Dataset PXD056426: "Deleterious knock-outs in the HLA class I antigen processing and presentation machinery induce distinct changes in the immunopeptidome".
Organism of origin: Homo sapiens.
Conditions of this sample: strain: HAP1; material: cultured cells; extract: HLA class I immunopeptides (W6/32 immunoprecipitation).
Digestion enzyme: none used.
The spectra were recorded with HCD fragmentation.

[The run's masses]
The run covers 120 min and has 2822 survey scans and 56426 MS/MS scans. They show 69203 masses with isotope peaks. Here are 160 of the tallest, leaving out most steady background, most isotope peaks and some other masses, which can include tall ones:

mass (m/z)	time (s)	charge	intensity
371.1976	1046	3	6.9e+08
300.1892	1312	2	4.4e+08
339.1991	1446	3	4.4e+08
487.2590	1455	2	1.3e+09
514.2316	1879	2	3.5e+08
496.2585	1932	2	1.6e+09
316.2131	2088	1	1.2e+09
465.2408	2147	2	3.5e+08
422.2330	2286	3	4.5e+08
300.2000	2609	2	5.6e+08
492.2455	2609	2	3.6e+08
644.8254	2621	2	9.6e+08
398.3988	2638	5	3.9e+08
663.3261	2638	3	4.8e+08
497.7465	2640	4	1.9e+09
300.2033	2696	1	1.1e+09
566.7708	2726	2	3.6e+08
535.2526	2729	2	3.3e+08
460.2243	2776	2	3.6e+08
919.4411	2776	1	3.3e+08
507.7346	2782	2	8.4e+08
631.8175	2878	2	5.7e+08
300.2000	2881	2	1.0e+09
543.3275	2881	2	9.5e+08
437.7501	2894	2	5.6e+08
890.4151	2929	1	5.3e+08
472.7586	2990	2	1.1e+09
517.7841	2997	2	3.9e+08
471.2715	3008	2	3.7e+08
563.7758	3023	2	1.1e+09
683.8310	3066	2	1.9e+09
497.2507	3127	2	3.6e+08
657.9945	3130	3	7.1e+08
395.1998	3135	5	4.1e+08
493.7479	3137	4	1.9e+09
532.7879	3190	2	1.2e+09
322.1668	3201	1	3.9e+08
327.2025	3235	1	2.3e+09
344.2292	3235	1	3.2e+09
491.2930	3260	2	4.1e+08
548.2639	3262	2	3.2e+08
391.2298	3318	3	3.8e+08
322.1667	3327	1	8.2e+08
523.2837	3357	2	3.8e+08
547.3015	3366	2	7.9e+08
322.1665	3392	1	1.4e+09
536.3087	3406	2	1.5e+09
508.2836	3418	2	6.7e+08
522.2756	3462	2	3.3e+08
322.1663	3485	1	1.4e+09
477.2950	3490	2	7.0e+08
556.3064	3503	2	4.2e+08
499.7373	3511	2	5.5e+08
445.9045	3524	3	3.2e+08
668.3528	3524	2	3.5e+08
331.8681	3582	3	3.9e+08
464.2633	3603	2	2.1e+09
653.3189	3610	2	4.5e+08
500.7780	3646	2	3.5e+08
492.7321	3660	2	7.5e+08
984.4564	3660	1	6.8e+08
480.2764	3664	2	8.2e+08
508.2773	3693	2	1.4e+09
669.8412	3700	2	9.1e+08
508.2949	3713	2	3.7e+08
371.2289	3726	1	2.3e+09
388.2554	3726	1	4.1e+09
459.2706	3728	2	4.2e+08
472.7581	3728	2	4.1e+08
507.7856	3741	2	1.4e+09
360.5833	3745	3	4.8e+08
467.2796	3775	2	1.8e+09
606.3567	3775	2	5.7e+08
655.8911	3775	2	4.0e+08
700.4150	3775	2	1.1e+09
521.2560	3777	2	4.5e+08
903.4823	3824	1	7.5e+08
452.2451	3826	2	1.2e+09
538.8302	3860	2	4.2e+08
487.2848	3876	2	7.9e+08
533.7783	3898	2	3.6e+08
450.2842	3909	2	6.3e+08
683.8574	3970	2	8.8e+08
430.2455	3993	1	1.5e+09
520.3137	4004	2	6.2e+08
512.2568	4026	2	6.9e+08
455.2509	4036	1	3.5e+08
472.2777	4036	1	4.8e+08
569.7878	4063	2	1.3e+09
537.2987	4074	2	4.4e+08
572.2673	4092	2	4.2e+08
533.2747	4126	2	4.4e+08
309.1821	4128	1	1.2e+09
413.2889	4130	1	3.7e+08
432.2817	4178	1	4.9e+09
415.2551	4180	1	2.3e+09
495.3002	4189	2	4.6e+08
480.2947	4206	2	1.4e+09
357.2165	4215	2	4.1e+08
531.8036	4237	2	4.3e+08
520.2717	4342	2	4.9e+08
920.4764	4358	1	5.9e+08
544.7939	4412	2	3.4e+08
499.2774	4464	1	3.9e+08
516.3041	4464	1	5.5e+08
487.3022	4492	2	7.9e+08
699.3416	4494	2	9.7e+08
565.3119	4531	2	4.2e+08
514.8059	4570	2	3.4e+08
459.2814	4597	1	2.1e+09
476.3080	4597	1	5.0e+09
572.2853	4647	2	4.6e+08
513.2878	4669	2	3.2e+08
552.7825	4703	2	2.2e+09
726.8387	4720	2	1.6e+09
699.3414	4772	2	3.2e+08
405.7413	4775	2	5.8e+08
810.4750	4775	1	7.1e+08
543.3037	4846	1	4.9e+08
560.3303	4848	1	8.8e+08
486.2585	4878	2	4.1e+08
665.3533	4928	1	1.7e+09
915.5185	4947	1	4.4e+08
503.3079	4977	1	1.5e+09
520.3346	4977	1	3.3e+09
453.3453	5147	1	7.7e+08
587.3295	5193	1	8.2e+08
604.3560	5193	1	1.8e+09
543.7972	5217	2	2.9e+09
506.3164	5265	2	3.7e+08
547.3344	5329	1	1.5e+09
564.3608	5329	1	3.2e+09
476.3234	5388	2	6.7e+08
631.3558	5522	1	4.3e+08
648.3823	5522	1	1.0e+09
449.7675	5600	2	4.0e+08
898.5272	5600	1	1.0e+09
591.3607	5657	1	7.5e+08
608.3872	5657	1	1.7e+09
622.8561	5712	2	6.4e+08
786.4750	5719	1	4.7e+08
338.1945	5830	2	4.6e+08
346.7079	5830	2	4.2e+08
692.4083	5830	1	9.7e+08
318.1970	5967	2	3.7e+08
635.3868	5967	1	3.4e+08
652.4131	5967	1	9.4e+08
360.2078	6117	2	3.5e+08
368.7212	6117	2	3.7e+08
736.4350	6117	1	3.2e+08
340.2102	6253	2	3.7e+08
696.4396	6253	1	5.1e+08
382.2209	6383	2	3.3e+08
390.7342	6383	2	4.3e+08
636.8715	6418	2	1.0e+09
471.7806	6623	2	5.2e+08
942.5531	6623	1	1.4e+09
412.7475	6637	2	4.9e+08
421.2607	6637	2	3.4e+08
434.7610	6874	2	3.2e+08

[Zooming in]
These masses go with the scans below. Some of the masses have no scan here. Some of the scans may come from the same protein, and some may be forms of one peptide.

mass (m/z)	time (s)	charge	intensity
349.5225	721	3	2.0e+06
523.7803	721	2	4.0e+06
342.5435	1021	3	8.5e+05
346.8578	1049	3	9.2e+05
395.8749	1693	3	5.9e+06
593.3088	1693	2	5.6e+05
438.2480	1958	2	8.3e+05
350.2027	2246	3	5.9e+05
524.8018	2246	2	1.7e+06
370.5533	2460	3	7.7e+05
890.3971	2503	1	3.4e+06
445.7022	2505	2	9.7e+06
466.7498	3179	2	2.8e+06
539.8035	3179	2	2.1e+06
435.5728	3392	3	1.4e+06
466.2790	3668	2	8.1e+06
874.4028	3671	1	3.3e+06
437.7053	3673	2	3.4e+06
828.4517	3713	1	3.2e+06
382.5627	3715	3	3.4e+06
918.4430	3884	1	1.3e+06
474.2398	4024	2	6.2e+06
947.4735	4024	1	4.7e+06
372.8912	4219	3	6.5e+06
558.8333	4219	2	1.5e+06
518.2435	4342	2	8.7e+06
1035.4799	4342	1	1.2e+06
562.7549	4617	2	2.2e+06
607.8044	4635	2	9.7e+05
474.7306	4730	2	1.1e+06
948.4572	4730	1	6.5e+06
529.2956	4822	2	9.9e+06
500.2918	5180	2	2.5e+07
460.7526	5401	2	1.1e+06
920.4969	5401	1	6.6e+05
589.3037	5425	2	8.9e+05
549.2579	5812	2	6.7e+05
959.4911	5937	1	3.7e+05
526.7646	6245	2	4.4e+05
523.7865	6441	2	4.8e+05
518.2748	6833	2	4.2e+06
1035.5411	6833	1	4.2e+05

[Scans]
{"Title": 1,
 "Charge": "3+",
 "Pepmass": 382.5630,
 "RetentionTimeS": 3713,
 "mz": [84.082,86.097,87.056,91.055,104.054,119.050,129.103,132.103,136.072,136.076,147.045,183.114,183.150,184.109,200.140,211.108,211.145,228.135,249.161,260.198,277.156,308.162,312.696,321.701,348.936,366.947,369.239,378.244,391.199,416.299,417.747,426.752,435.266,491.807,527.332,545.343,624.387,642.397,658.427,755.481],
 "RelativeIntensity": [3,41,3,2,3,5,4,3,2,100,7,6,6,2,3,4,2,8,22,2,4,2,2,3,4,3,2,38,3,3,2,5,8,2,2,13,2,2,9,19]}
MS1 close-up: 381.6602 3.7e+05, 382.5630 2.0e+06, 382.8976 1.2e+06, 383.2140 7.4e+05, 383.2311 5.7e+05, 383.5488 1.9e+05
Matches: {"YLNPLERKL": "99%"}
Source protein: N-acetyltransferase ESCO2 (ESCO2, Q56NI9)
Ion assignments: 132.10 is y1; 260.20 is y2; 416.30 is y3; 545.34 is y4; 658.43 is y5; 755.48 is y6; 378.24 is y6²⁺; 435.27 is y7²⁺; 491.81 is y8²⁺; 277.16 is b2; 391.20 is b3; 200.14 is y3-NH3²⁺; 527.33 is y4-H2O; 369.24 is y6-H2O²⁺; 426.75 is y7-NH3²⁺; 249.16 is a2; 183.15 is PL-CO internal; 211.15 is PL internal; 228.14 is LN internal; 624.39 is PLERK internal; 84.08 is Imm-K-NH3; 86.10 is Imm-L/I; 87.06 is Imm-N; 136.08 is Imm-Y

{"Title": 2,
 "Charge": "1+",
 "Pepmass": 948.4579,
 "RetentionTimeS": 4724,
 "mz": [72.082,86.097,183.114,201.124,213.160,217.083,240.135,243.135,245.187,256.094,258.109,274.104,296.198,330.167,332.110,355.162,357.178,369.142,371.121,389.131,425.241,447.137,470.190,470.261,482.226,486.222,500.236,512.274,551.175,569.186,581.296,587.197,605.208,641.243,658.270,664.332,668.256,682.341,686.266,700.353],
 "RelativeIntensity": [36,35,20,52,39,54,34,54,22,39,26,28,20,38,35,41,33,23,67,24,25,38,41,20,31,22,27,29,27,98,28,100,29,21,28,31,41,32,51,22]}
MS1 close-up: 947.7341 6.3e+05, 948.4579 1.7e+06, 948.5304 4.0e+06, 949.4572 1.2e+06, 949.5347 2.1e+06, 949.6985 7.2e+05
Matches: {"SEDDGTVLL": "99%"}
Source protein: TAR DNA-binding protein 43 (TARDBP, Q13148)
Ion assignments: 245.19 is y2; 217.08 is b2; 332.11 is b3; 447.14 is b4; 605.21 is b6; 587.20 is b6-H2O; 686.27 is b7-H2O; 256.09 is DGT-H2O internal; 274.10 is DGT internal; 389.13 is DDGT internal; 72.08 is Imm-V; 86.10 is Imm-L/I

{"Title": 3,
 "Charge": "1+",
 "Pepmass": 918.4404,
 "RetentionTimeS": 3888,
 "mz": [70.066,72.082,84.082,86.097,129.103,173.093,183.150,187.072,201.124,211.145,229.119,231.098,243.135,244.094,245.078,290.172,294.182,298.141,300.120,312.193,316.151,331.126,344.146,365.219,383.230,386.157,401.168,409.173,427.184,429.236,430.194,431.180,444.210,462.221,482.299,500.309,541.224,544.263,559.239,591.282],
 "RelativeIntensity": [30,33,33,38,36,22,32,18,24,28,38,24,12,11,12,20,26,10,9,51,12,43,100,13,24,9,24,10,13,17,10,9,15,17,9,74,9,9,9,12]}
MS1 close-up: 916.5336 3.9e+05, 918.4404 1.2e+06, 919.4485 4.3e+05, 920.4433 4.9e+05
Matches: {"VEDLSLEN": "85%"}
Ion assignments: 462.22 is y4; 229.12 is b2; 344.15 is b3; 544.26 is b5; 244.09 is y2-H2O; 444.21 is y4-H2O; 201.12 is a2; 316.15 is a3; 429.24 is DLSL internal; 72.08 is Imm-V; 86.10 is Imm-L/I

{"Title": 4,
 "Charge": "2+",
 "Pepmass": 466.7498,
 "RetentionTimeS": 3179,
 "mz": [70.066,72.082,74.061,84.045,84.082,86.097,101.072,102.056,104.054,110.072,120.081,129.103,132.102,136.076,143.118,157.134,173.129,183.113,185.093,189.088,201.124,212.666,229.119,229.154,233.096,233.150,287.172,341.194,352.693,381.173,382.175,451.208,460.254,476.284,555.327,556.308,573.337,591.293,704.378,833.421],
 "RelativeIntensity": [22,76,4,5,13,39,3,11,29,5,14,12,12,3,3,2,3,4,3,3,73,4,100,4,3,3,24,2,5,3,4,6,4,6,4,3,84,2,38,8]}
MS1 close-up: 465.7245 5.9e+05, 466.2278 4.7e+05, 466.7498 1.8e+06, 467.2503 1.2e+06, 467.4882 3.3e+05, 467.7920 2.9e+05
Matches: {"VEMPSRTL": "99%"}
Source protein: Regulating synaptic membrane exocytosis protein 4 (RIMS4, Q9H426)
Ion assignments: 132.10 is y1; 233.15 is y2; 476.28 is y4; 573.34 is y5; 287.17 is y5²⁺; 704.38 is y6; 352.69 is y6²⁺; 833.42 is y7; 229.12 is b2; 555.33 is y5-H2O; 556.31 is y5-NH3; 201.12 is a2; 185.09 is PS internal; 341.19 is PSR internal; 70.07 is Imm-P; 72.08 is Imm-V; 74.06 is Imm-T; 84.05 is Imm-E-H2O; 86.10 is Imm-L/I; 102.06 is Imm-E; 104.05 is Imm-M

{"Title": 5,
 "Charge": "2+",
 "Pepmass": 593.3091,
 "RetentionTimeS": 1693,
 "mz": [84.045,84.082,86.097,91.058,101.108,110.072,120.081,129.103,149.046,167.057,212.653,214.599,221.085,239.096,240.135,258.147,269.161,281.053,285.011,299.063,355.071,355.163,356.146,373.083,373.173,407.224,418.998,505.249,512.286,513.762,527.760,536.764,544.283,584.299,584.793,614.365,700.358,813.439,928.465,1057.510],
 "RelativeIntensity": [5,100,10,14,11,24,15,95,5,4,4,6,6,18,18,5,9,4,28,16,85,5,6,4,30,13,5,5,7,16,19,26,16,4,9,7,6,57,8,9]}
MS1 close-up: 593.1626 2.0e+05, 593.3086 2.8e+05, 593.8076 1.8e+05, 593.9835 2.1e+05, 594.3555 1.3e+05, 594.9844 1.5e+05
Matches: {"KEDPQRYHL": "99%"}
Source protein: Proline-rich protein 12 (PRR12, Q9ULL5)
Ion assignments: 269.16 is y2; 813.44 is y6; 407.22 is y6²⁺; 928.47 is y7; 1057.51 is y8; 258.15 is b2; 373.17 is b3; 527.76 is b8²⁺; 240.14 is b2-H2O; 355.16 is b3-H2O; 356.15 is b3-NH3; 101.11 is a1; 584.30 is prec-H2O²⁺; 584.79 is prec-NH3²⁺; 84.05 is Imm-E-H2O; 84.08 is Imm-K-NH3; 86.10 is Imm-L/I; 110.07 is Imm-H

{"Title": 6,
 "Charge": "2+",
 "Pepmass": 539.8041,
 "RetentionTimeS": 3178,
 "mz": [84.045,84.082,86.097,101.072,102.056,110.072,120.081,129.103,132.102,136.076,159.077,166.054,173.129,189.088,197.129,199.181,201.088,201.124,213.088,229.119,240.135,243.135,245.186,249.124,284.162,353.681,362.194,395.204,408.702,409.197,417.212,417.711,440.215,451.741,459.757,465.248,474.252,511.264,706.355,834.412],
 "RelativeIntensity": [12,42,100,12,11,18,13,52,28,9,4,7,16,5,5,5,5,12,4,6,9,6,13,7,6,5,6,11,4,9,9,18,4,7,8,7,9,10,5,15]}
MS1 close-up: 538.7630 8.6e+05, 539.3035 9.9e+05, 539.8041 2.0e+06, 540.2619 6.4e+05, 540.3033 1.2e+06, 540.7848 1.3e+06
Matches: {"KEHPDVQLL": "90%"}
Source protein: Neuroepithelial cell-transforming gene 1 protein (NET1, Q7Z628)
Ion assignments: 132.10 is y1; 245.19 is y2; 395.20 is b3; 706.36 is b6; 353.68 is b6²⁺; 834.41 is b7; 417.71 is b7²⁺; 474.25 is b8²⁺; 240.14 is b2-H2O; 408.70 is b7-H2O²⁺; 409.20 is b7-NH3²⁺; 465.25 is b8-H2O²⁺; 213.09 is PD internal; 440.22 is PDVQ internal; 84.05 is Imm-E-H2O; 84.08 is Imm-K-NH3; 86.10 is Imm-L/I; 101.07 is Imm-Q; 102.06 is Imm-E; 110.07 is Imm-H

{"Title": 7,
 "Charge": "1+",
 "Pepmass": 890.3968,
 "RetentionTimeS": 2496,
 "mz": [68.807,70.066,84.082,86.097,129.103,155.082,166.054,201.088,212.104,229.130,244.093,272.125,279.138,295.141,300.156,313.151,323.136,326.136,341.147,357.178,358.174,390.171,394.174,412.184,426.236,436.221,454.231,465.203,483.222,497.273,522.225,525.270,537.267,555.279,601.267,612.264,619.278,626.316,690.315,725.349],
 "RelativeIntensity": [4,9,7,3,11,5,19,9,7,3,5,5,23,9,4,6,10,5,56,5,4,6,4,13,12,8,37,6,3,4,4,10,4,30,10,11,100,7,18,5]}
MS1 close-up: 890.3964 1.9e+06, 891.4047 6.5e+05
Matches: {"AEAPGGELM[Oxidation]": "99%"}
Source protein: N-alpha-acetyltransferase 20 (NAA20, P61599)
Ion assignments: 166.05 is y1; 279.14 is y2; 465.20 is y4; 522.23 is y5; 619.28 is y6; 690.32 is y7; 201.09 is b2; 272.13 is b3; 483.22 is b6; 612.26 is b7; 725.35 is b8; 390.17 is y3-H2O; 555.28 is y6-CH4SO; 601.27 is y6-H2O; 626.32 is y7-CH4SO; 155.08 is PG internal; 212.10 is PGG internal; 244.09 is GGE internal; 300.16 is GEL internal; 341.15 is PGGE internal; 357.18 is GGEL internal; 454.23 is PGGEL internal; 70.07 is Imm-P; 86.10 is Imm-L/I

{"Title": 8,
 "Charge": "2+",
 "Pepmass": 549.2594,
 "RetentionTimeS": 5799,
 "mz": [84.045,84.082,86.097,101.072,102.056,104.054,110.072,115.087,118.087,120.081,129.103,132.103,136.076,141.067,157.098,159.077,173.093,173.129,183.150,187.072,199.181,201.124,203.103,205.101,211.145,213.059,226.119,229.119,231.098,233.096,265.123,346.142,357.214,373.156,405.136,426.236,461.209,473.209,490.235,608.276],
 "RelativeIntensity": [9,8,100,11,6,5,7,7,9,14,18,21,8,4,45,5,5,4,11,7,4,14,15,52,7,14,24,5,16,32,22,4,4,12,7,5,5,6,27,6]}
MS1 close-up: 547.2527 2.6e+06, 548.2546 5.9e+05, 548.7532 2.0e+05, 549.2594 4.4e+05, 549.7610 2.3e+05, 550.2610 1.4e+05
Matches: {"TMIDFPQM[Oxidation]V": "99%"}
Source protein: Serine/threonine-protein kinase RIO2 (RIOK2, Q9BVS4)
Ion assignments: 118.09 is y1; 265.12 is y2; 490.24 is y4; 233.10 is b2; 461.21 is b4; 608.28 is b5; 201.12 is y2-CH4SO; 426.24 is y4-CH4SO; 473.21 is y4-NH3; 205.10 is a2; 226.12 is PQ internal; 229.12 is ID internal; 373.16 is PQM[Oxidation] internal; 84.05 is Imm-Q-NH3; 86.10 is Imm-L/I; 101.07 is Imm-Q; 104.05 is Imm-M; 120.08 is Imm-F

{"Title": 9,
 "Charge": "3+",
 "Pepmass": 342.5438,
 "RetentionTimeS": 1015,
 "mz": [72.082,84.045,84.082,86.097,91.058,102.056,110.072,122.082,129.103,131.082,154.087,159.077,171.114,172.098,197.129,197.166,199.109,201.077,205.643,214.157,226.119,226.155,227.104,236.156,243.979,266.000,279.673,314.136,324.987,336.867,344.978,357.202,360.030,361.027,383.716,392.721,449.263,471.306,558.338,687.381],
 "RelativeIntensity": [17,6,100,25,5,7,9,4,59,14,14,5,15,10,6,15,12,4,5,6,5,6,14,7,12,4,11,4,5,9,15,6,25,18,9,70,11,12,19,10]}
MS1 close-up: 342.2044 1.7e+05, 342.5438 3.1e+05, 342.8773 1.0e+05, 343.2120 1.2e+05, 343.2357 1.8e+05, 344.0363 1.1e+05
Matches: {"KLPESPKRA": "99%"}
Source protein: Nucleolar transcription factor 1 (UBTF, P17480)
Ion assignments: 471.31 is y4; 236.16 is y4²⁺; 558.34 is y5; 279.67 is y5²⁺; 687.38 is y6; 392.72 is y7²⁺; 449.26 is y8²⁺; 383.72 is y7-H2O²⁺; 336.87 is prec-NH3³⁺; 314.14 is PES internal; 84.05 is Imm-E-H2O; 84.08 is Imm-K-NH3; 86.10 is Imm-L/I; 102.06 is Imm-E

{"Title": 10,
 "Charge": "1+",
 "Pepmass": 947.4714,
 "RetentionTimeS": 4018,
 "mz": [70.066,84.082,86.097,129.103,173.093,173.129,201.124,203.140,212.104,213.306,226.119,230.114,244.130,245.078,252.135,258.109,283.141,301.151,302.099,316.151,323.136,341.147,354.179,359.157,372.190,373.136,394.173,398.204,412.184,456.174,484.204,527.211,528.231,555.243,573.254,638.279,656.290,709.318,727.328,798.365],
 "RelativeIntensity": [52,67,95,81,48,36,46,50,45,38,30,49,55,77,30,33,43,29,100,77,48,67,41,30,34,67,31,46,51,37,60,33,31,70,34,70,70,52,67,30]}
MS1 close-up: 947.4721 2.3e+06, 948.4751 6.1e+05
Matches: {"SLDEGATAAL": "90%"}
Source protein: Proline-rich protein 12 (PRR12, Q9ULL5)
Ion assignments: 203.14 is y2; 201.12 is b2; 316.15 is b3; 573.25 is b6; 484.20 is b5-H2O; 555.24 is b6-H2O; 656.29 is b7-H2O; 727.33 is b8-H2O; 798.37 is b9-H2O; 173.13 is a2; 212.10 is GAT-H2O internal; 226.12 is ATA-H2O internal; 230.11 is GAT internal; 244.13 is ATA internal; 258.11 is EGA internal; 301.15 is GATA internal; 302.10 is DEG internal; 359.16 is EGAT internal; 373.14 is DEGA internal; 86.10 is Imm-L/I

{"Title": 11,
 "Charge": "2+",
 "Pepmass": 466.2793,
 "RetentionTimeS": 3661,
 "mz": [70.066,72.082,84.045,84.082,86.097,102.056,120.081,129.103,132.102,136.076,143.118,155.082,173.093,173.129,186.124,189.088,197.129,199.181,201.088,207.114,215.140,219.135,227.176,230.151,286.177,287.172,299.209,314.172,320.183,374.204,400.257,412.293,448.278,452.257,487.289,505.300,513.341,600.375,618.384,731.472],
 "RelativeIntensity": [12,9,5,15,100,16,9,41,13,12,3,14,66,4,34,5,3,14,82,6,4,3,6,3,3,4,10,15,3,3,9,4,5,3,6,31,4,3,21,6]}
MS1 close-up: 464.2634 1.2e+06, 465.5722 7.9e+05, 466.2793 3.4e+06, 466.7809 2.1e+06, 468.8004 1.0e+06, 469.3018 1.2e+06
Matches: {"AEILGKTSL": "99%"}
Source protein: Junctional adhesion molecule C (JAM3, Q9BX67)
Ion assignments: 132.10 is y1; 219.14 is y2; 320.18 is y3; 448.28 is y4; 505.30 is y5; 618.38 is y6; 731.47 is y7; 201.09 is b2; 314.17 is b3; 487.29 is y5-H2O; 600.38 is y6-H2O; 173.09 is a2; 286.18 is a3; 186.12 is GK internal; 189.09 is TS internal; 199.18 is IL-CO internal; 227.18 is IL internal; 230.15 is KT internal; 287.17 is GKT internal; 299.21 is LGK internal; 374.20 is GKTS internal; 400.26 is LGKT internal; 412.29 is ILGK internal; 84.05 is Imm-E-H2O; 84.08 is Imm-K-NH3; 86.10 is Imm-L/I; 102.06 is Imm-E

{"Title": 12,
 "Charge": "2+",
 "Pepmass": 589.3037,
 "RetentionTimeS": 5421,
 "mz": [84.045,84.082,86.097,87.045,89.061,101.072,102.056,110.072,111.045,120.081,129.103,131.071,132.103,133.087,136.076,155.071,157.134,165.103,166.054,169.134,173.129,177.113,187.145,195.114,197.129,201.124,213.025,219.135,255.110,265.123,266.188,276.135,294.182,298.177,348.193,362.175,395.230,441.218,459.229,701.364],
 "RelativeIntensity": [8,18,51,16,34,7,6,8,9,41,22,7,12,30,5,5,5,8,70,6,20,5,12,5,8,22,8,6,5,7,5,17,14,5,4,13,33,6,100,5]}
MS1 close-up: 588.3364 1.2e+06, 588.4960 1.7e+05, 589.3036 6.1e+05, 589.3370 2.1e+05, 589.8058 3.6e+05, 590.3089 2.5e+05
Matches: {"SLFQGSVPPVM[Oxidation]": "99%"}
Source protein: NAD kinase (NADK, O95544)
Ion assignments: 166.05 is y1; 265.12 is y2; 362.18 is y3; 459.23 is y4; 201.12 is b2; 348.19 is b3; 102.06 is y1-CH4SO; 298.18 is y3-CH4SO; 395.23 is y4-CH4SO; 441.22 is y4-H2O; 701.36 is b7-H2O; 173.13 is a2; 169.13 is VP-CO internal; 195.11 is PP internal; 197.13 is VP internal; 276.14 is FQ internal; 294.18 is VPP internal; 84.05 is Imm-Q-NH3; 86.10 is Imm-L/I; 101.07 is Imm-Q; 120.08 is Imm-F

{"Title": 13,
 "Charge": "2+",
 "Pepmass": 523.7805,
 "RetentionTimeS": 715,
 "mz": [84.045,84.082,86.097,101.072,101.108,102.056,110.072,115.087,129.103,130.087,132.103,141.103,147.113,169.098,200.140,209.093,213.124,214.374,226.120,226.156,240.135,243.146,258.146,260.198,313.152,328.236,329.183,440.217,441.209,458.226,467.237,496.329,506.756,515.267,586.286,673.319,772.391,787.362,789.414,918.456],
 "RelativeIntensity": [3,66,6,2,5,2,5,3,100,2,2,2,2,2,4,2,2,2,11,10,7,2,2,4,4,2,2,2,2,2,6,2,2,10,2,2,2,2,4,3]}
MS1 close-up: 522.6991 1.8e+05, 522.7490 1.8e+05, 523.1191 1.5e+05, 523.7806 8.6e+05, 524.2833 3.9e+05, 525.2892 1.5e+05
Matches: {"KEAEQSNKL": "99%"}
Source protein: Zinc finger protein 318 (ZNF318, Q5VUA4)
Ion assignments: 132.10 is y1; 260.20 is y2; 789.41 is y7; 918.46 is y8; 258.15 is b2; 329.18 is b3; 458.23 is b4; 586.29 is b5; 673.32 is b6; 787.36 is b7; 772.39 is y7-NH3; 240.14 is b2-H2O; 440.22 is b4-H2O; 101.11 is a1; 515.27 is prec-NH3²⁺; 84.05 is Imm-E-H2O; 84.08 is Imm-K-NH3; 86.10 is Imm-L/I; 101.07 is Imm-Q; 102.06 is Imm-E

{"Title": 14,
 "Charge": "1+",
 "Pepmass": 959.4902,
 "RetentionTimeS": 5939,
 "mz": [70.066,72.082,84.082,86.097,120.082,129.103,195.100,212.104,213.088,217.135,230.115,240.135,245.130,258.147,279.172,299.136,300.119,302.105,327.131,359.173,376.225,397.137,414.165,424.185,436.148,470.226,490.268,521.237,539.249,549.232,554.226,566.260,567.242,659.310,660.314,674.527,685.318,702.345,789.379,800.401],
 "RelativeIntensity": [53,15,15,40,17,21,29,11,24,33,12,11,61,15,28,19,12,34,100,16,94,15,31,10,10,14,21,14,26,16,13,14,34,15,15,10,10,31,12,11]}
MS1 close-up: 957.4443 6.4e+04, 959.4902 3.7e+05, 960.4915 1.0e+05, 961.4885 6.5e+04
Matches: {"GLSPDNPFL": "99%"}
Source protein: Ectonucleoside triphosphate diphosphohydrolase 7 (ENTPD7, Q9NQZ7)
Ion assignments: 279.17 is y2; 376.23 is y3; 490.27 is y4; 702.35 is y6; 789.38 is y7; 258.15 is b3; 470.23 is b5; 685.32 is y6-NH3; 566.26 is b6-H2O; 567.24 is b6-NH3; 300.12 is SPD internal; 327.13 is PDN internal; 359.17 is NPF internal; 414.17 is SPDN internal; 424.19 is PDNP internal; 70.07 is Imm-P; 86.10 is Imm-L/I; 120.08 is Imm-F

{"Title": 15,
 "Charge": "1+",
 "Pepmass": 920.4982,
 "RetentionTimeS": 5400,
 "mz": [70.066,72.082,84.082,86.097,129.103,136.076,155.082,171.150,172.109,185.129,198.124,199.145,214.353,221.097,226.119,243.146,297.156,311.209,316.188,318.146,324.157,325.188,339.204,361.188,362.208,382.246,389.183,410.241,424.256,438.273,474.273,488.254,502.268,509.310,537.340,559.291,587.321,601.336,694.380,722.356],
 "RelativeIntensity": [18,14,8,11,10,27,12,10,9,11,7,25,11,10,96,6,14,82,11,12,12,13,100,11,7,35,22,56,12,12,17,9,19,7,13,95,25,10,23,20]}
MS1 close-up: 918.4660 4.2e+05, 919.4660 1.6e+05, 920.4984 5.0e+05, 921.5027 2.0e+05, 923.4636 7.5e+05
Matches: {"VVYPGAIAM": "99%"}
Source protein: Transcription factor SOX-5 (SOX5, P35711)
Ion assignments: 221.10 is y2; 559.29 is y6; 722.36 is y7; 199.15 is b2; 362.21 is b3; 587.32 is b6; 171.15 is a2; 226.12 is PGA internal; 318.15 is YPG internal; 339.20 is PGAI internal; 389.18 is YPGA internal; 410.24 is PGAIA internal; 70.07 is Imm-P; 72.08 is Imm-V; 86.10 is Imm-L/I; 136.08 is Imm-Y

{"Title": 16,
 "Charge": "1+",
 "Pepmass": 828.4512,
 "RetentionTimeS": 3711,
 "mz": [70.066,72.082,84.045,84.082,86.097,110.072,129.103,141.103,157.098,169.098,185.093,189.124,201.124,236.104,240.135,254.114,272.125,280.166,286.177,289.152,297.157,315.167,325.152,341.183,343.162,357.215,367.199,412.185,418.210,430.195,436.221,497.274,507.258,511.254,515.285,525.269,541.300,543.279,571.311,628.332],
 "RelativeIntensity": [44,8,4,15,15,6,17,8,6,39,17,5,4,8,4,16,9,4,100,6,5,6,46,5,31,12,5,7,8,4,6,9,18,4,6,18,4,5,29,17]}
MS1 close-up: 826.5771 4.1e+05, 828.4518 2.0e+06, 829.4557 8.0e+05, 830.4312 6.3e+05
Matches: {"LSPSSAPAV": "50%", "SLPSSAPAV": "40%"}
Ion assignments, assuming the first: 189.12 is y2; 286.18 is y3; 357.22 is y4; 628.33 is y7; 201.12 is b2; 543.28 is b6; 367.20 is b4-H2O; 525.27 is b6-H2O; 515.29 is a6; 141.10 is AP-CO internal; 157.10 is SP-CO internal; 169.10 is AP internal; 185.09 is SP internal; 240.14 is APA internal; 254.11 is SPS-H2O internal; 272.13 is SPS internal; 343.16 is PSSA internal; 511.25 is PSSAPA internal; 70.07 is Imm-P; 72.08 is Imm-V; 86.10 is Imm-L/I

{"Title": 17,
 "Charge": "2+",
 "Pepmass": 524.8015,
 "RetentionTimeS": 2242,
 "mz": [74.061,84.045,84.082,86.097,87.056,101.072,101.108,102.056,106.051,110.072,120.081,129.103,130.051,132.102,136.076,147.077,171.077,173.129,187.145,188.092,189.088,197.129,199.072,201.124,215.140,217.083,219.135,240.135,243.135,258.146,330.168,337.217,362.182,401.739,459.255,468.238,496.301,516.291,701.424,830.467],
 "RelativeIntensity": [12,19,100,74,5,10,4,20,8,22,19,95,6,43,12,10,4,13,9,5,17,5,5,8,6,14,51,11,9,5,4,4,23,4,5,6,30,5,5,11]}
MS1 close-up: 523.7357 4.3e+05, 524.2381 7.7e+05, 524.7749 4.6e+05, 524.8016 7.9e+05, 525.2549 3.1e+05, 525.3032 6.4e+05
Matches: {"KEKTTLESL": "99%"}
Source protein: Transcription factor SOX-5 (SOX5, P35711)
Ion assignments: 132.10 is y1; 219.14 is y2; 258.15 is b2; 701.42 is b6; 830.47 is b7; 459.26 is b8²⁺; 201.12 is y2-H2O; 330.17 is y3-H2O; 240.14 is b2-H2O; 101.11 is a1; 516.29 is prec-NH3²⁺; 74.06 is Imm-T; 84.05 is Imm-E-H2O; 84.08 is Imm-K-NH3; 86.10 is Imm-L/I; 102.06 is Imm-E

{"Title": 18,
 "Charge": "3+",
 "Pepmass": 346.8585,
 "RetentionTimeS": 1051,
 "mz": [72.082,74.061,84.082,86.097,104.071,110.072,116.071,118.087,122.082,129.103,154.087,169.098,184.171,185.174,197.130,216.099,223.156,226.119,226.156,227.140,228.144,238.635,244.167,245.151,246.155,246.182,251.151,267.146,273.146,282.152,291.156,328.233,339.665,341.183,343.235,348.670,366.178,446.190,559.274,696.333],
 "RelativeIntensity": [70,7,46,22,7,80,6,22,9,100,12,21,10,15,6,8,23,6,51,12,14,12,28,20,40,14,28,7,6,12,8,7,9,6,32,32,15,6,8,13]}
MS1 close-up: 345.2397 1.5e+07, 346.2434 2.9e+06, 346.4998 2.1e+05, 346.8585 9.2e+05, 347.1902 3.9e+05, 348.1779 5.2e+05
Matches: {"HLDKSDPKV": "99%"}
Source protein: Stalled ribosome sensor GCN1 (GCN1, Q92616)
Ion assignments: 118.09 is y1; 246.18 is y2; 343.24 is y3; 251.15 is b2; 366.18 is b3; 291.16 is b5²⁺; 696.33 is b6; 348.67 is b6²⁺; 238.64 is b4-H2O²⁺; 282.15 is b5-H2O²⁺; 339.67 is b6-H2O²⁺; 223.16 is a2; 341.18 is prec-NH3³⁺; 226.16 is PK internal; 446.19 is DKSD internal; 72.08 is Imm-V; 84.08 is Imm-K-NH3; 86.10 is Imm-L/I; 110.07 is Imm-H

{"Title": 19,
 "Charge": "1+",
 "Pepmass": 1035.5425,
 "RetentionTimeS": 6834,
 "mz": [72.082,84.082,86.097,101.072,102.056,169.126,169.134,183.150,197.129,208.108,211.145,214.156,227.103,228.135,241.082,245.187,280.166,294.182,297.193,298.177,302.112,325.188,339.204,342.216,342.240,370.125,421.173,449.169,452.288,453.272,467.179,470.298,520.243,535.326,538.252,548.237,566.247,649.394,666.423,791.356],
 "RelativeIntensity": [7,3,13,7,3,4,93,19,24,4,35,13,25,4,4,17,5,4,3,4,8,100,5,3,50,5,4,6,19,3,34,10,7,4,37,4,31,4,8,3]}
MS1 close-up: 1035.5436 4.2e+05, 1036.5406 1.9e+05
Matches: {"[Gln->pyro-Glu]-QEEPVQPLL": "99%"}
Source protein: Probable RNA polymerase II nuclear localization protein SLC7A6OS (SLC7A6OS, Q96CW6)
Ion assignments: 245.19 is y2; 342.24 is y3; 470.30 is y4; 666.42 is y6; 241.08 is b2; 370.13 is b3; 467.18 is b4; 566.25 is b5; 791.36 is b7; 452.29 is y4-H2O; 453.27 is y4-NH3; 649.39 is y6-NH3; 449.17 is b4-H2O; 548.24 is b5-H2O; 538.25 is a5; 325.19 is PVQ internal; 339.20 is QPL internal; 535.33 is PVQPL internal; 72.08 is Imm-V; 86.10 is Imm-L/I; 101.07 is Imm-Q; 102.06 is Imm-E

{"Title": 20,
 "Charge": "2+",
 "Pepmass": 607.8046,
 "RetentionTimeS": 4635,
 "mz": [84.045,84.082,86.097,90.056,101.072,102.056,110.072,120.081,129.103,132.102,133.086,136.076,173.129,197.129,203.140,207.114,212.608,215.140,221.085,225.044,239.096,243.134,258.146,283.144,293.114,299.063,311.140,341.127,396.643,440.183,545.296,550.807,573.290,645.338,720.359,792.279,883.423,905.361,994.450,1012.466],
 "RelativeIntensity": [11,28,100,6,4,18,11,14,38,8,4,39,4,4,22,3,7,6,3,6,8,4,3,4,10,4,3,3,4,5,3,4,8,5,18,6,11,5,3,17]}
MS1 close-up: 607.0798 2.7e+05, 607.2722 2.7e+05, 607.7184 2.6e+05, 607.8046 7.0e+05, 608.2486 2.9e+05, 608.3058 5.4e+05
Matches: {"KESEVFYELA": "99%"}
Source protein: Hypoxia-inducible factor 1-alpha (HIF1A, Q16665)
Ion assignments: 90.06 is y1; 203.14 is y2; 258.15 is b2; 573.29 is b5; 720.36 is b6; 883.42 is b7; 1012.47 is b8; 994.45 is b8-H2O; 545.30 is a5; 215.14 is EL-CO internal; 243.13 is EL internal; 283.14 is FY-CO internal; 293.11 is YE internal; 311.14 is FY internal; 440.18 is FYE internal; 84.05 is Imm-E-H2O; 84.08 is Imm-K-NH3; 86.10 is Imm-L/I; 102.06 is Imm-E; 120.08 is Imm-F; 136.08 is Imm-Y

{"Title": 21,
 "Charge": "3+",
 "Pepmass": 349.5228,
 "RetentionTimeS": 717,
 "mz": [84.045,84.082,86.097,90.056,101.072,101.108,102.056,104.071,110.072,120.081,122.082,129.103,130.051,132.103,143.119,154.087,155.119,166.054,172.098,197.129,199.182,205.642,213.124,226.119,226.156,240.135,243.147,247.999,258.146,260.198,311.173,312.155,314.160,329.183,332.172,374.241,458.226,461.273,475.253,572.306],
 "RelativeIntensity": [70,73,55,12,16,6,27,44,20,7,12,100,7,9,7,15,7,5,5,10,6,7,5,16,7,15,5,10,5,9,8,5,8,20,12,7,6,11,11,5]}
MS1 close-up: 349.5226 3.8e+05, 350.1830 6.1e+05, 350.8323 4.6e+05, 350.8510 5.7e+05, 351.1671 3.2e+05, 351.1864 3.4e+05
The same neutral mass as scan 13, in a different charge state and at about the same time. The peaks in common include scan 13's b2, b3, b4, y1 and y2.
Matches: {"KEAEQSNKL": "99%"}
Source protein: Zinc finger protein 318 (ZNF318, Q5VUA4)
Ion assignments: 132.10 is y1; 260.20 is y2; 374.24 is y3; 461.27 is y4; 258.15 is b2; 329.18 is b3; 458.23 is b4; 572.31 is y5-NH3; 240.14 is b2-H2O; 311.17 is b3-H2O; 312.16 is b3-NH3; 101.11 is a1; 84.05 is Imm-E-H2O; 84.08 is Imm-K-NH3; 86.10 is Imm-L/I; 101.07 is Imm-Q; 102.06 is Imm-E

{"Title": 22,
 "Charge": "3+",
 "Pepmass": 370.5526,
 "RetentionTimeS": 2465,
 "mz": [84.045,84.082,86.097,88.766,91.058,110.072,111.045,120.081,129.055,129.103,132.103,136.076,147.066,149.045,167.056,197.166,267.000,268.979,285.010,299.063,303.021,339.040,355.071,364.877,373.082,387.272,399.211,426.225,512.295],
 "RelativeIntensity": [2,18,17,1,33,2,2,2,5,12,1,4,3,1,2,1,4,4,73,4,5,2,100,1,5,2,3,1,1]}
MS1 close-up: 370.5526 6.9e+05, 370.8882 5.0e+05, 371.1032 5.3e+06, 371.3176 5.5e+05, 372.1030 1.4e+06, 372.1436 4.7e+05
Matches: {"KLQDLIHRS": "65%"}
Source protein: Phosphatidylinositol-3,5-bisphosphate 3-phosphatase MTMR14 (MTMR14, Q8NCE2), if the peptide is right
Ion assignments: 399.21 is y3; 512.30 is y4; 426.23 is y7-NH3²⁺; 364.88 is prec-NH3³⁺; 84.05 is Imm-Q-NH3; 84.08 is Imm-K-NH3; 86.10 is Imm-L/I; 110.07 is Imm-H

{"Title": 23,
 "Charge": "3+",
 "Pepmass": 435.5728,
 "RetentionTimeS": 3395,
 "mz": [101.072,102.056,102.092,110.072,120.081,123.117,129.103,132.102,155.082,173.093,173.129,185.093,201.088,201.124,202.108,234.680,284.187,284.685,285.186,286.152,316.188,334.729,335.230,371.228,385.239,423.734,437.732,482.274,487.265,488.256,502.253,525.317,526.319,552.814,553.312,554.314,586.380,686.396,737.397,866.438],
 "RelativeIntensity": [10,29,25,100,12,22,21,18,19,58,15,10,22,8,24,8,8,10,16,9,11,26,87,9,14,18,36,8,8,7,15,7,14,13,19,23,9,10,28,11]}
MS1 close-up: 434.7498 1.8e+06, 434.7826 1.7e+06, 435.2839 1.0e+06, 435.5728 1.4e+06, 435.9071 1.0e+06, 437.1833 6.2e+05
Matches: {"AELRPDSPAHVL": "90%"}
Source protein: Dual specificity protein phosphatase 2 (DUSP2, Q05923)
Ion assignments: 132.10 is y1; 552.81 is y10²⁺; 201.09 is b2; 866.44 is b8; 487.27 is y9-H2O²⁺; 173.09 is a2; 482.27 is LRPD internal; 102.06 is Imm-E; 110.07 is Imm-H

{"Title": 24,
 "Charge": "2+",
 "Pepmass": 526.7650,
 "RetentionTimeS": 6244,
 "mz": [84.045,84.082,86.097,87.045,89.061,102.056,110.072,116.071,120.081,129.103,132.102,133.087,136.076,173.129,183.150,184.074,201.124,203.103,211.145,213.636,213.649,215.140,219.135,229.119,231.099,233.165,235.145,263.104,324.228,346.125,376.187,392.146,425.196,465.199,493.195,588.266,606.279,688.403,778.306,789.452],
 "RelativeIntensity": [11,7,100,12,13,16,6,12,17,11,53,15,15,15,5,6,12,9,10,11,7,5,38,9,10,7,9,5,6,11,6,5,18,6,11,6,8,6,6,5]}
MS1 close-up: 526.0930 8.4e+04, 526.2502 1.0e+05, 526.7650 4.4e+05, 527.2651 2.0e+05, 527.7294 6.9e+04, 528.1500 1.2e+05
Matches: {"TEDFIVESL": "99%"}
Source protein: Translocon-associated protein subunit alpha (SSR1, P43307)
Ion assignments: 132.10 is y1; 219.14 is y2; 231.10 is b2; 346.13 is b3; 493.20 is b4; 606.28 is b5; 201.12 is y2-H2O; 588.27 is b5-H2O; 203.10 is a2; 465.20 is a4; 229.12 is VE internal; 263.10 is DF internal; 376.19 is DFI internal; 392.15 is EDF internal; 84.05 is Imm-E-H2O; 86.10 is Imm-L/I; 102.06 is Imm-E; 120.08 is Imm-F

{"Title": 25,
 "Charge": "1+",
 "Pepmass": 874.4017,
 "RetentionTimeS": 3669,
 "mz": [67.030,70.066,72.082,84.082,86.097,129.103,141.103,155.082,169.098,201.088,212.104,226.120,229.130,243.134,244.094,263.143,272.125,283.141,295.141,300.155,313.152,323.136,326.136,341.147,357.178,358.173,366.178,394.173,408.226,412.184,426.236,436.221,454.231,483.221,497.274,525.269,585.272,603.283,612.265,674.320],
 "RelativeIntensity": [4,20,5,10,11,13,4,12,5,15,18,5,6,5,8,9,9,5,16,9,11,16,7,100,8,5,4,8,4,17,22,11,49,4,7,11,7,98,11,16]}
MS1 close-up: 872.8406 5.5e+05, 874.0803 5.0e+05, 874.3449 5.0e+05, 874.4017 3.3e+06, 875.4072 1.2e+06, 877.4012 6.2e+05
Relative to scan 7, this peptide measures about 16.00 Da lighter. The peaks in common include scan 7's b2, b3, b6 and b7. Moved by the same mass: that scan's y2 to 263.14, y6 to 603.28, y7 to 674.32.
Matches: {"AEAPGGELM": "99%"}
Source protein: N-alpha-acetyltransferase 20 (NAA20, P61599)
Ion assignments: 263.14 is y2; 603.28 is y6; 674.32 is y7; 201.09 is b2; 272.13 is b3; 483.22 is b6; 612.27 is b7; 585.27 is y6-H2O; 212.10 is PGG internal; 226.12 is APG internal; 244.09 is GGE internal; 283.14 is APGG internal; 300.16 is GEL internal; 341.15 is PGGE internal; 357.18 is GGEL internal; 454.23 is PGGEL internal; 70.07 is Imm-P; 86.10 is Imm-L/I

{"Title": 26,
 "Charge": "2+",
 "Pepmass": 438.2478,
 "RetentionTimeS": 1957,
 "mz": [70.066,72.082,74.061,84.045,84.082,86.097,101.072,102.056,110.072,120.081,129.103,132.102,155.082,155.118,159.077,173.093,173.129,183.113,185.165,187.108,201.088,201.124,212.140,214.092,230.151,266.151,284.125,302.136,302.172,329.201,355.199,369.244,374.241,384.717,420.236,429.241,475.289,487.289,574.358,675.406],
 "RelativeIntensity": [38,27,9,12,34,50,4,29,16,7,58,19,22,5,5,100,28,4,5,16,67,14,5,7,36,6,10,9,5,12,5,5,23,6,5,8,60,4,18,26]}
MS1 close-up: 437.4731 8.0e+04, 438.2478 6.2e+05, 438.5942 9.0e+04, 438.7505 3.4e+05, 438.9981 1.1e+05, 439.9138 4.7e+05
Matches: {"AETVTKGGI": "99%"}
Source protein: 10 kDa heat shock protein, mitochondrial (HSPE1, P61604)
Ion assignments: 132.10 is y1; 374.24 is y4; 475.29 is y5; 574.36 is y6; 675.41 is y7; 201.09 is b2; 302.14 is b3; 329.20 is y7-H2O²⁺; 284.13 is b3-H2O; 173.09 is a2; 429.24 is prec-H2O²⁺; 173.13 is TV-CO internal; 183.11 is TV-H2O internal; 201.12 is TV internal; 212.14 is TK-H2O internal; 230.15 is TK internal; 302.17 is TVT internal; 72.08 is Imm-V; 74.06 is Imm-T; 84.05 is Imm-E-H2O; 84.08 is Imm-K-NH3; 86.10 is Imm-L/I; 102.06 is Imm-E

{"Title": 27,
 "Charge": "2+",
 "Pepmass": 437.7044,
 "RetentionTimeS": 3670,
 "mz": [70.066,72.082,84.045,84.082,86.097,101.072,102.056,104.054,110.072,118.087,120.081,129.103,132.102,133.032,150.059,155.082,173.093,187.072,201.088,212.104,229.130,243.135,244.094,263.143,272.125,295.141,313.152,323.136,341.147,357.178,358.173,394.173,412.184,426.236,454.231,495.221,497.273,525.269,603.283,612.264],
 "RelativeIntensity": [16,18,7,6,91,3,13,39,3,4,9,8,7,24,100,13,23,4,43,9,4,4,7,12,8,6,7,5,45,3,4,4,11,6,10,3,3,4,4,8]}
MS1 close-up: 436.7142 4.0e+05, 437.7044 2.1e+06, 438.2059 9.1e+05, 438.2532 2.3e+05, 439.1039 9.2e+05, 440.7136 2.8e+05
The same neutral mass as scan 25, at another charge and at about the same time. Recurring here: that scan's b2, b3, b7, y2 and y6.
Matches: {"AEAPGGELM": "98%"}
Source protein: N-alpha-acetyltransferase 20 (NAA20, P61599)
Ion assignments: 150.06 is y1; 263.14 is y2; 603.28 is y6; 201.09 is b2; 272.13 is b3; 612.26 is b7; 173.09 is a2; 155.08 is PG internal; 187.07 is GE internal; 212.10 is PGG internal; 243.14 is EL internal; 244.09 is GGE internal; 341.15 is PGGE internal; 357.18 is GGEL internal; 454.23 is PGGEL internal; 70.07 is Imm-P; 84.05 is Imm-E-H2O; 86.10 is Imm-L/I; 102.06 is Imm-E; 104.05 is Imm-M

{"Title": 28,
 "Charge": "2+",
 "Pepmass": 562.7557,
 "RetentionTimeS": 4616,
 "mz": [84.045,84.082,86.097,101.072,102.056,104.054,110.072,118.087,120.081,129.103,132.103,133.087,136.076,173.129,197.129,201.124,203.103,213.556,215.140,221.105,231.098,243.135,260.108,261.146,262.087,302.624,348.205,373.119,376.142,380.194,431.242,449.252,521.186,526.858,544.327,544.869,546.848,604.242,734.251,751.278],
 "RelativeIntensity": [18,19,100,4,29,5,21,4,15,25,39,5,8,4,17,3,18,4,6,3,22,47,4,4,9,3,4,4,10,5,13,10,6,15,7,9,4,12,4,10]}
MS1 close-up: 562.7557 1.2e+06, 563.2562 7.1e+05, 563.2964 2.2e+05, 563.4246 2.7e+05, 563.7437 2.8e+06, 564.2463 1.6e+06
Matches: {"TEMQNM[Oxidation]IEL": "98%"}
Source protein: RNA-binding protein 12 (RBM12, Q9NTZ6)
Ion assignments: 132.10 is y1; 261.15 is y2; 231.10 is b2; 604.24 is b5; 751.28 is b6; 243.14 is y2-H2O; 734.25 is b6-NH3; 203.10 is a2; 260.11 is MQ internal; 262.09 is NM[Oxidation] internal; 521.19 is MQNM[Oxidation] internal; 84.05 is Imm-E-H2O; 86.10 is Imm-L/I; 101.07 is Imm-Q; 102.06 is Imm-E; 104.05 is Imm-M

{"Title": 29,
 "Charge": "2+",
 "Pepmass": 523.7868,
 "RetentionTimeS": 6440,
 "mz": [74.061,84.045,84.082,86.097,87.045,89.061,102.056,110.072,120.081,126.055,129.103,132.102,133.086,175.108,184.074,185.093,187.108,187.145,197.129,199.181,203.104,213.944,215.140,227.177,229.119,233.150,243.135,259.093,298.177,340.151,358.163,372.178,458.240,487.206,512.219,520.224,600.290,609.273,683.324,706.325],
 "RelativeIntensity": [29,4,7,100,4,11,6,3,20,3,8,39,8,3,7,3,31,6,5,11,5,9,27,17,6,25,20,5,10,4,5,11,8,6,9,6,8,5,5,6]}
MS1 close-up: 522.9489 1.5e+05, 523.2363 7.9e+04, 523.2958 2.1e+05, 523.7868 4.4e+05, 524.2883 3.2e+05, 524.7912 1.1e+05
Matches: {"LEELDLTTL": "99%"}
Source protein: Regulating synaptic membrane exocytosis protein 4 (RIMS4, Q9H426)
Ion assignments: 132.10 is y1; 233.15 is y2; 243.14 is b2; 372.18 is b3; 600.29 is b5; 215.14 is a2; 175.11 is TT-CO internal; 185.09 is TT-H2O internal; 203.10 is TT internal; 229.12 is LD internal; 259.09 is EE internal; 340.15 is ELD-H2O internal; 358.16 is ELD internal; 487.21 is EELD internal; 74.06 is Imm-T; 84.05 is Imm-E-H2O; 86.10 is Imm-L/I; 102.06 is Imm-E

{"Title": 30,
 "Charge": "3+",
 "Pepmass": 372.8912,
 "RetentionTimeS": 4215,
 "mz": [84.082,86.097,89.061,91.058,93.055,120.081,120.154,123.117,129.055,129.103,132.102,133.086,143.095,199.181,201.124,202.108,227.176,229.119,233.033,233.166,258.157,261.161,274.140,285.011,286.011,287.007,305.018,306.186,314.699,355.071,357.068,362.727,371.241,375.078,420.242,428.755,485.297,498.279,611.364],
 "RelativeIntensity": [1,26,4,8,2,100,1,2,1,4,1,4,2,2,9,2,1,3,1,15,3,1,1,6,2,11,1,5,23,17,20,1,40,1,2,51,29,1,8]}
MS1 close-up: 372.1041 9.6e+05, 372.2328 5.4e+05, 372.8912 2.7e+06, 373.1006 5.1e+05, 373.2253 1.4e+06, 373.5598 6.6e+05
Matches: {"FLDIPRSRL": "99%"}
Source protein: Neuroepithelial cell-transforming gene 1 protein (NET1, Q7Z628) (or a close relative)
Ion assignments: 132.10 is y1; 314.70 is y5²⁺; 371.24 is y6²⁺; 428.76 is y7²⁺; 485.30 is y8²⁺; 261.16 is b2; 611.36 is y5-NH3; 306.19 is y5-NH3²⁺; 362.73 is y6-NH3²⁺; 420.24 is y7-NH3²⁺; 233.17 is a2; 201.12 is LD-CO internal; 229.12 is LD internal; 86.10 is Imm-L/I; 120.08 is Imm-F

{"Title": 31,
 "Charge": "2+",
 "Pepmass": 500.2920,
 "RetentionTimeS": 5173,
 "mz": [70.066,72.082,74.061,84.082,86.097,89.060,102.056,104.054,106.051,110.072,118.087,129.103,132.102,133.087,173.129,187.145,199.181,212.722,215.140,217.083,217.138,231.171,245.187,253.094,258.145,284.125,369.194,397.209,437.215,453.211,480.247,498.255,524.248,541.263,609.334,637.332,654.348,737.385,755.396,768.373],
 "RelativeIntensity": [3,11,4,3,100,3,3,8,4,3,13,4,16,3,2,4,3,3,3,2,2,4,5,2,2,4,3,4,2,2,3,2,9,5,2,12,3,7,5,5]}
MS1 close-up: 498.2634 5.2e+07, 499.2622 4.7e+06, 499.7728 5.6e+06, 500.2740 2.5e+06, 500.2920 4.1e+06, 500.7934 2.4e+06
Matches: {"KEPDALTLL": "99%"}
Source protein: Hypoxia-inducible factor 1-alpha (HIF1A, Q16665)
Ion assignments: 132.10 is y1; 245.19 is y2; 258.15 is b2; 541.26 is b5; 654.35 is b6; 755.40 is b7; 737.39 is b7-H2O; 369.19 is b7-H2O²⁺; 187.15 is LT-CO internal; 215.14 is LT internal; 284.13 is PDA internal; 397.21 is PDAL internal; 498.26 is PDALT internal; 70.07 is Imm-P; 74.06 is Imm-T; 84.08 is Imm-K-NH3; 86.10 is Imm-L/I; 102.06 is Imm-E

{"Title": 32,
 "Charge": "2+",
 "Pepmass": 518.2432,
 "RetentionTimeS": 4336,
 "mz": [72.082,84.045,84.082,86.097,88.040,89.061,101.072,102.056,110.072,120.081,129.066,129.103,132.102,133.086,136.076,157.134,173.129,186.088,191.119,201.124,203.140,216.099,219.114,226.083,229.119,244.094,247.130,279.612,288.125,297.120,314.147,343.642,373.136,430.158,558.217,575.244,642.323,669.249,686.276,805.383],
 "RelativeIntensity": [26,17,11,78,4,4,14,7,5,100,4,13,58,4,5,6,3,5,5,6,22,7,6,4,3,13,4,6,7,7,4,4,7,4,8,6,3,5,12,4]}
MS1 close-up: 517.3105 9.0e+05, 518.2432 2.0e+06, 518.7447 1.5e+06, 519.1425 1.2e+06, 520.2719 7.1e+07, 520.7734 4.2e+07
Matches: {"NEEGQQFAL": "99%"}
Source protein: Serine/threonine-protein kinase RIO2 (RIOK2, Q9BVS4)
Ion assignments: 132.10 is y1; 203.14 is y2; 244.09 is b2; 373.14 is b3; 430.16 is b4; 558.22 is b5; 686.28 is b6; 226.08 is b2-H2O; 669.25 is b6-NH3; 216.10 is a2; 186.09 is GQ internal; 191.12 is FA-CO internal; 219.11 is FA internal; 314.15 is GQQ internal; 84.05 is Imm-E-H2O; 86.10 is Imm-L/I; 101.07 is Imm-Q; 102.06 is Imm-E; 120.08 is Imm-F

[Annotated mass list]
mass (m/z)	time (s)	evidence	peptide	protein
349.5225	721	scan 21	KEAEQSNKL	ZNF318
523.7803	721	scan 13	KEAEQSNKL	ZNF318
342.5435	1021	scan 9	KLPESPKRA	UBTF
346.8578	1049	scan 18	HLDKSDPKV	GCN1
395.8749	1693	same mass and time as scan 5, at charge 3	KEDPQRYHL	PRR12
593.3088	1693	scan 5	KEDPQRYHL	PRR12
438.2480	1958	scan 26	AETVTKGGI	HSPE1
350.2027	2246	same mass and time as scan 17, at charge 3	KEKTTLESL	SOX5
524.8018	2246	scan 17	KEKTTLESL	SOX5
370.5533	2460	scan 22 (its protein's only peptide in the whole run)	KLQDLIHRS (uncertain)	MTMR14, if the peptide is right (rests on one peptide)
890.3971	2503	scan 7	AEAPGGELM[Oxidation]	NAA20
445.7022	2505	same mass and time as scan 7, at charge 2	AEAPGGELM[Oxidation]	NAA20
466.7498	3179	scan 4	VEMPSRTL	RIMS4
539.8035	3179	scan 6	KEHPDVQLL	NET1
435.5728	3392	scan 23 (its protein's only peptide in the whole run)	AELRPDSPAHVL	DUSP2 (rests on one peptide)
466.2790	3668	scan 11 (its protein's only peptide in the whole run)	AEILGKTSL	JAM3 (rests on one peptide)
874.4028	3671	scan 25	AEAPGGELM	NAA20
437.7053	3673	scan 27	AEAPGGELM	NAA20
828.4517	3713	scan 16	LSPSSAPAV (uncertain)	-
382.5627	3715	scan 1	YLNPLERKL	ESCO2
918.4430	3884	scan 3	VEDLSLEN	-
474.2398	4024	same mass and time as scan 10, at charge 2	SLDEGATAAL	PRR12
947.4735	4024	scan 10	SLDEGATAAL	PRR12
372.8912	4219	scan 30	FLDIPRSRL	NET1 (or a close relative)
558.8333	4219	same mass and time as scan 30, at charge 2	FLDIPRSRL	NET1 (or a close relative)
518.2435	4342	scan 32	NEEGQQFAL	RIOK2
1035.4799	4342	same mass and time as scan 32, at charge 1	NEEGQQFAL	RIOK2
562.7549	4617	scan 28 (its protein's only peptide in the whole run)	TEMQNM[Oxidation]IEL	RBM12 (rests on one peptide)
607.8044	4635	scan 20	KESEVFYELA	HIF1A
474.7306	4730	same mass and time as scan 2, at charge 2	SEDDGTVLL	TARDBP
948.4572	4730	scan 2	SEDDGTVLL	TARDBP
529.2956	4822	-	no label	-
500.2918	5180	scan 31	KEPDALTLL	HIF1A
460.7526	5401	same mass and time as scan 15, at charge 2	VVYPGAIAM	SOX5
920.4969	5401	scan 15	VVYPGAIAM	SOX5
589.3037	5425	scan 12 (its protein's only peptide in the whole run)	SLFQGSVPPVM[Oxidation]	NADK (rests on one peptide)
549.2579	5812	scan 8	TMIDFPQM[Oxidation]V	RIOK2
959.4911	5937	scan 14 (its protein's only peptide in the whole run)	GLSPDNPFL	ENTPD7 (rests on one peptide)
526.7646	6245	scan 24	TEDFIVESL	SSR1
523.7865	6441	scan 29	LEELDLTTL	RIMS4
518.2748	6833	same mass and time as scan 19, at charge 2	[Gln->pyro-Glu]-QEEPVQPLL	SLC7A6OS
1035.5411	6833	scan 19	[Gln->pyro-Glu]-QEEPVQPLL	SLC7A6OS

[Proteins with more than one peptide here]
- Scans 4 and 29: 2 peptides of Regulating synaptic membrane exocytosis protein 4 (RIMS4, Q9H426). These scans cover residues 52-59 and 220-228 of its 269 residues.
- Scans 5 and 10: 2 peptides of Proline-rich protein 12 (PRR12, Q9ULL5). These scans cover residues 692-700 and 709-718 of its 2036 residues.
- Scans 6 and 30: 2 peptides of Neuroepithelial cell-transforming gene 1 protein (NET1, Q7Z628). These scans cover residues 307-315 and 331-339 of its 596 residues. 1 of the peptides could also come from a close relative.
- Scans 8 and 32: 2 peptides of Serine/threonine-protein kinase RIO2 (RIOK2, Q9BVS4). These scans cover residues 114-122 and 243-251 of its 552 residues.
- Scans 15 and 17: 2 peptides of Transcription factor SOX-5 (SOX5, P35711). These scans cover residues 496-504 and 675-683 of its 763 residues.
- Scans 20 and 31: 2 peptides of Hypoxia-inducible factor 1-alpha (HIF1A, Q16665). These scans cover residues 32-41 and 392-400 of its 826 residues.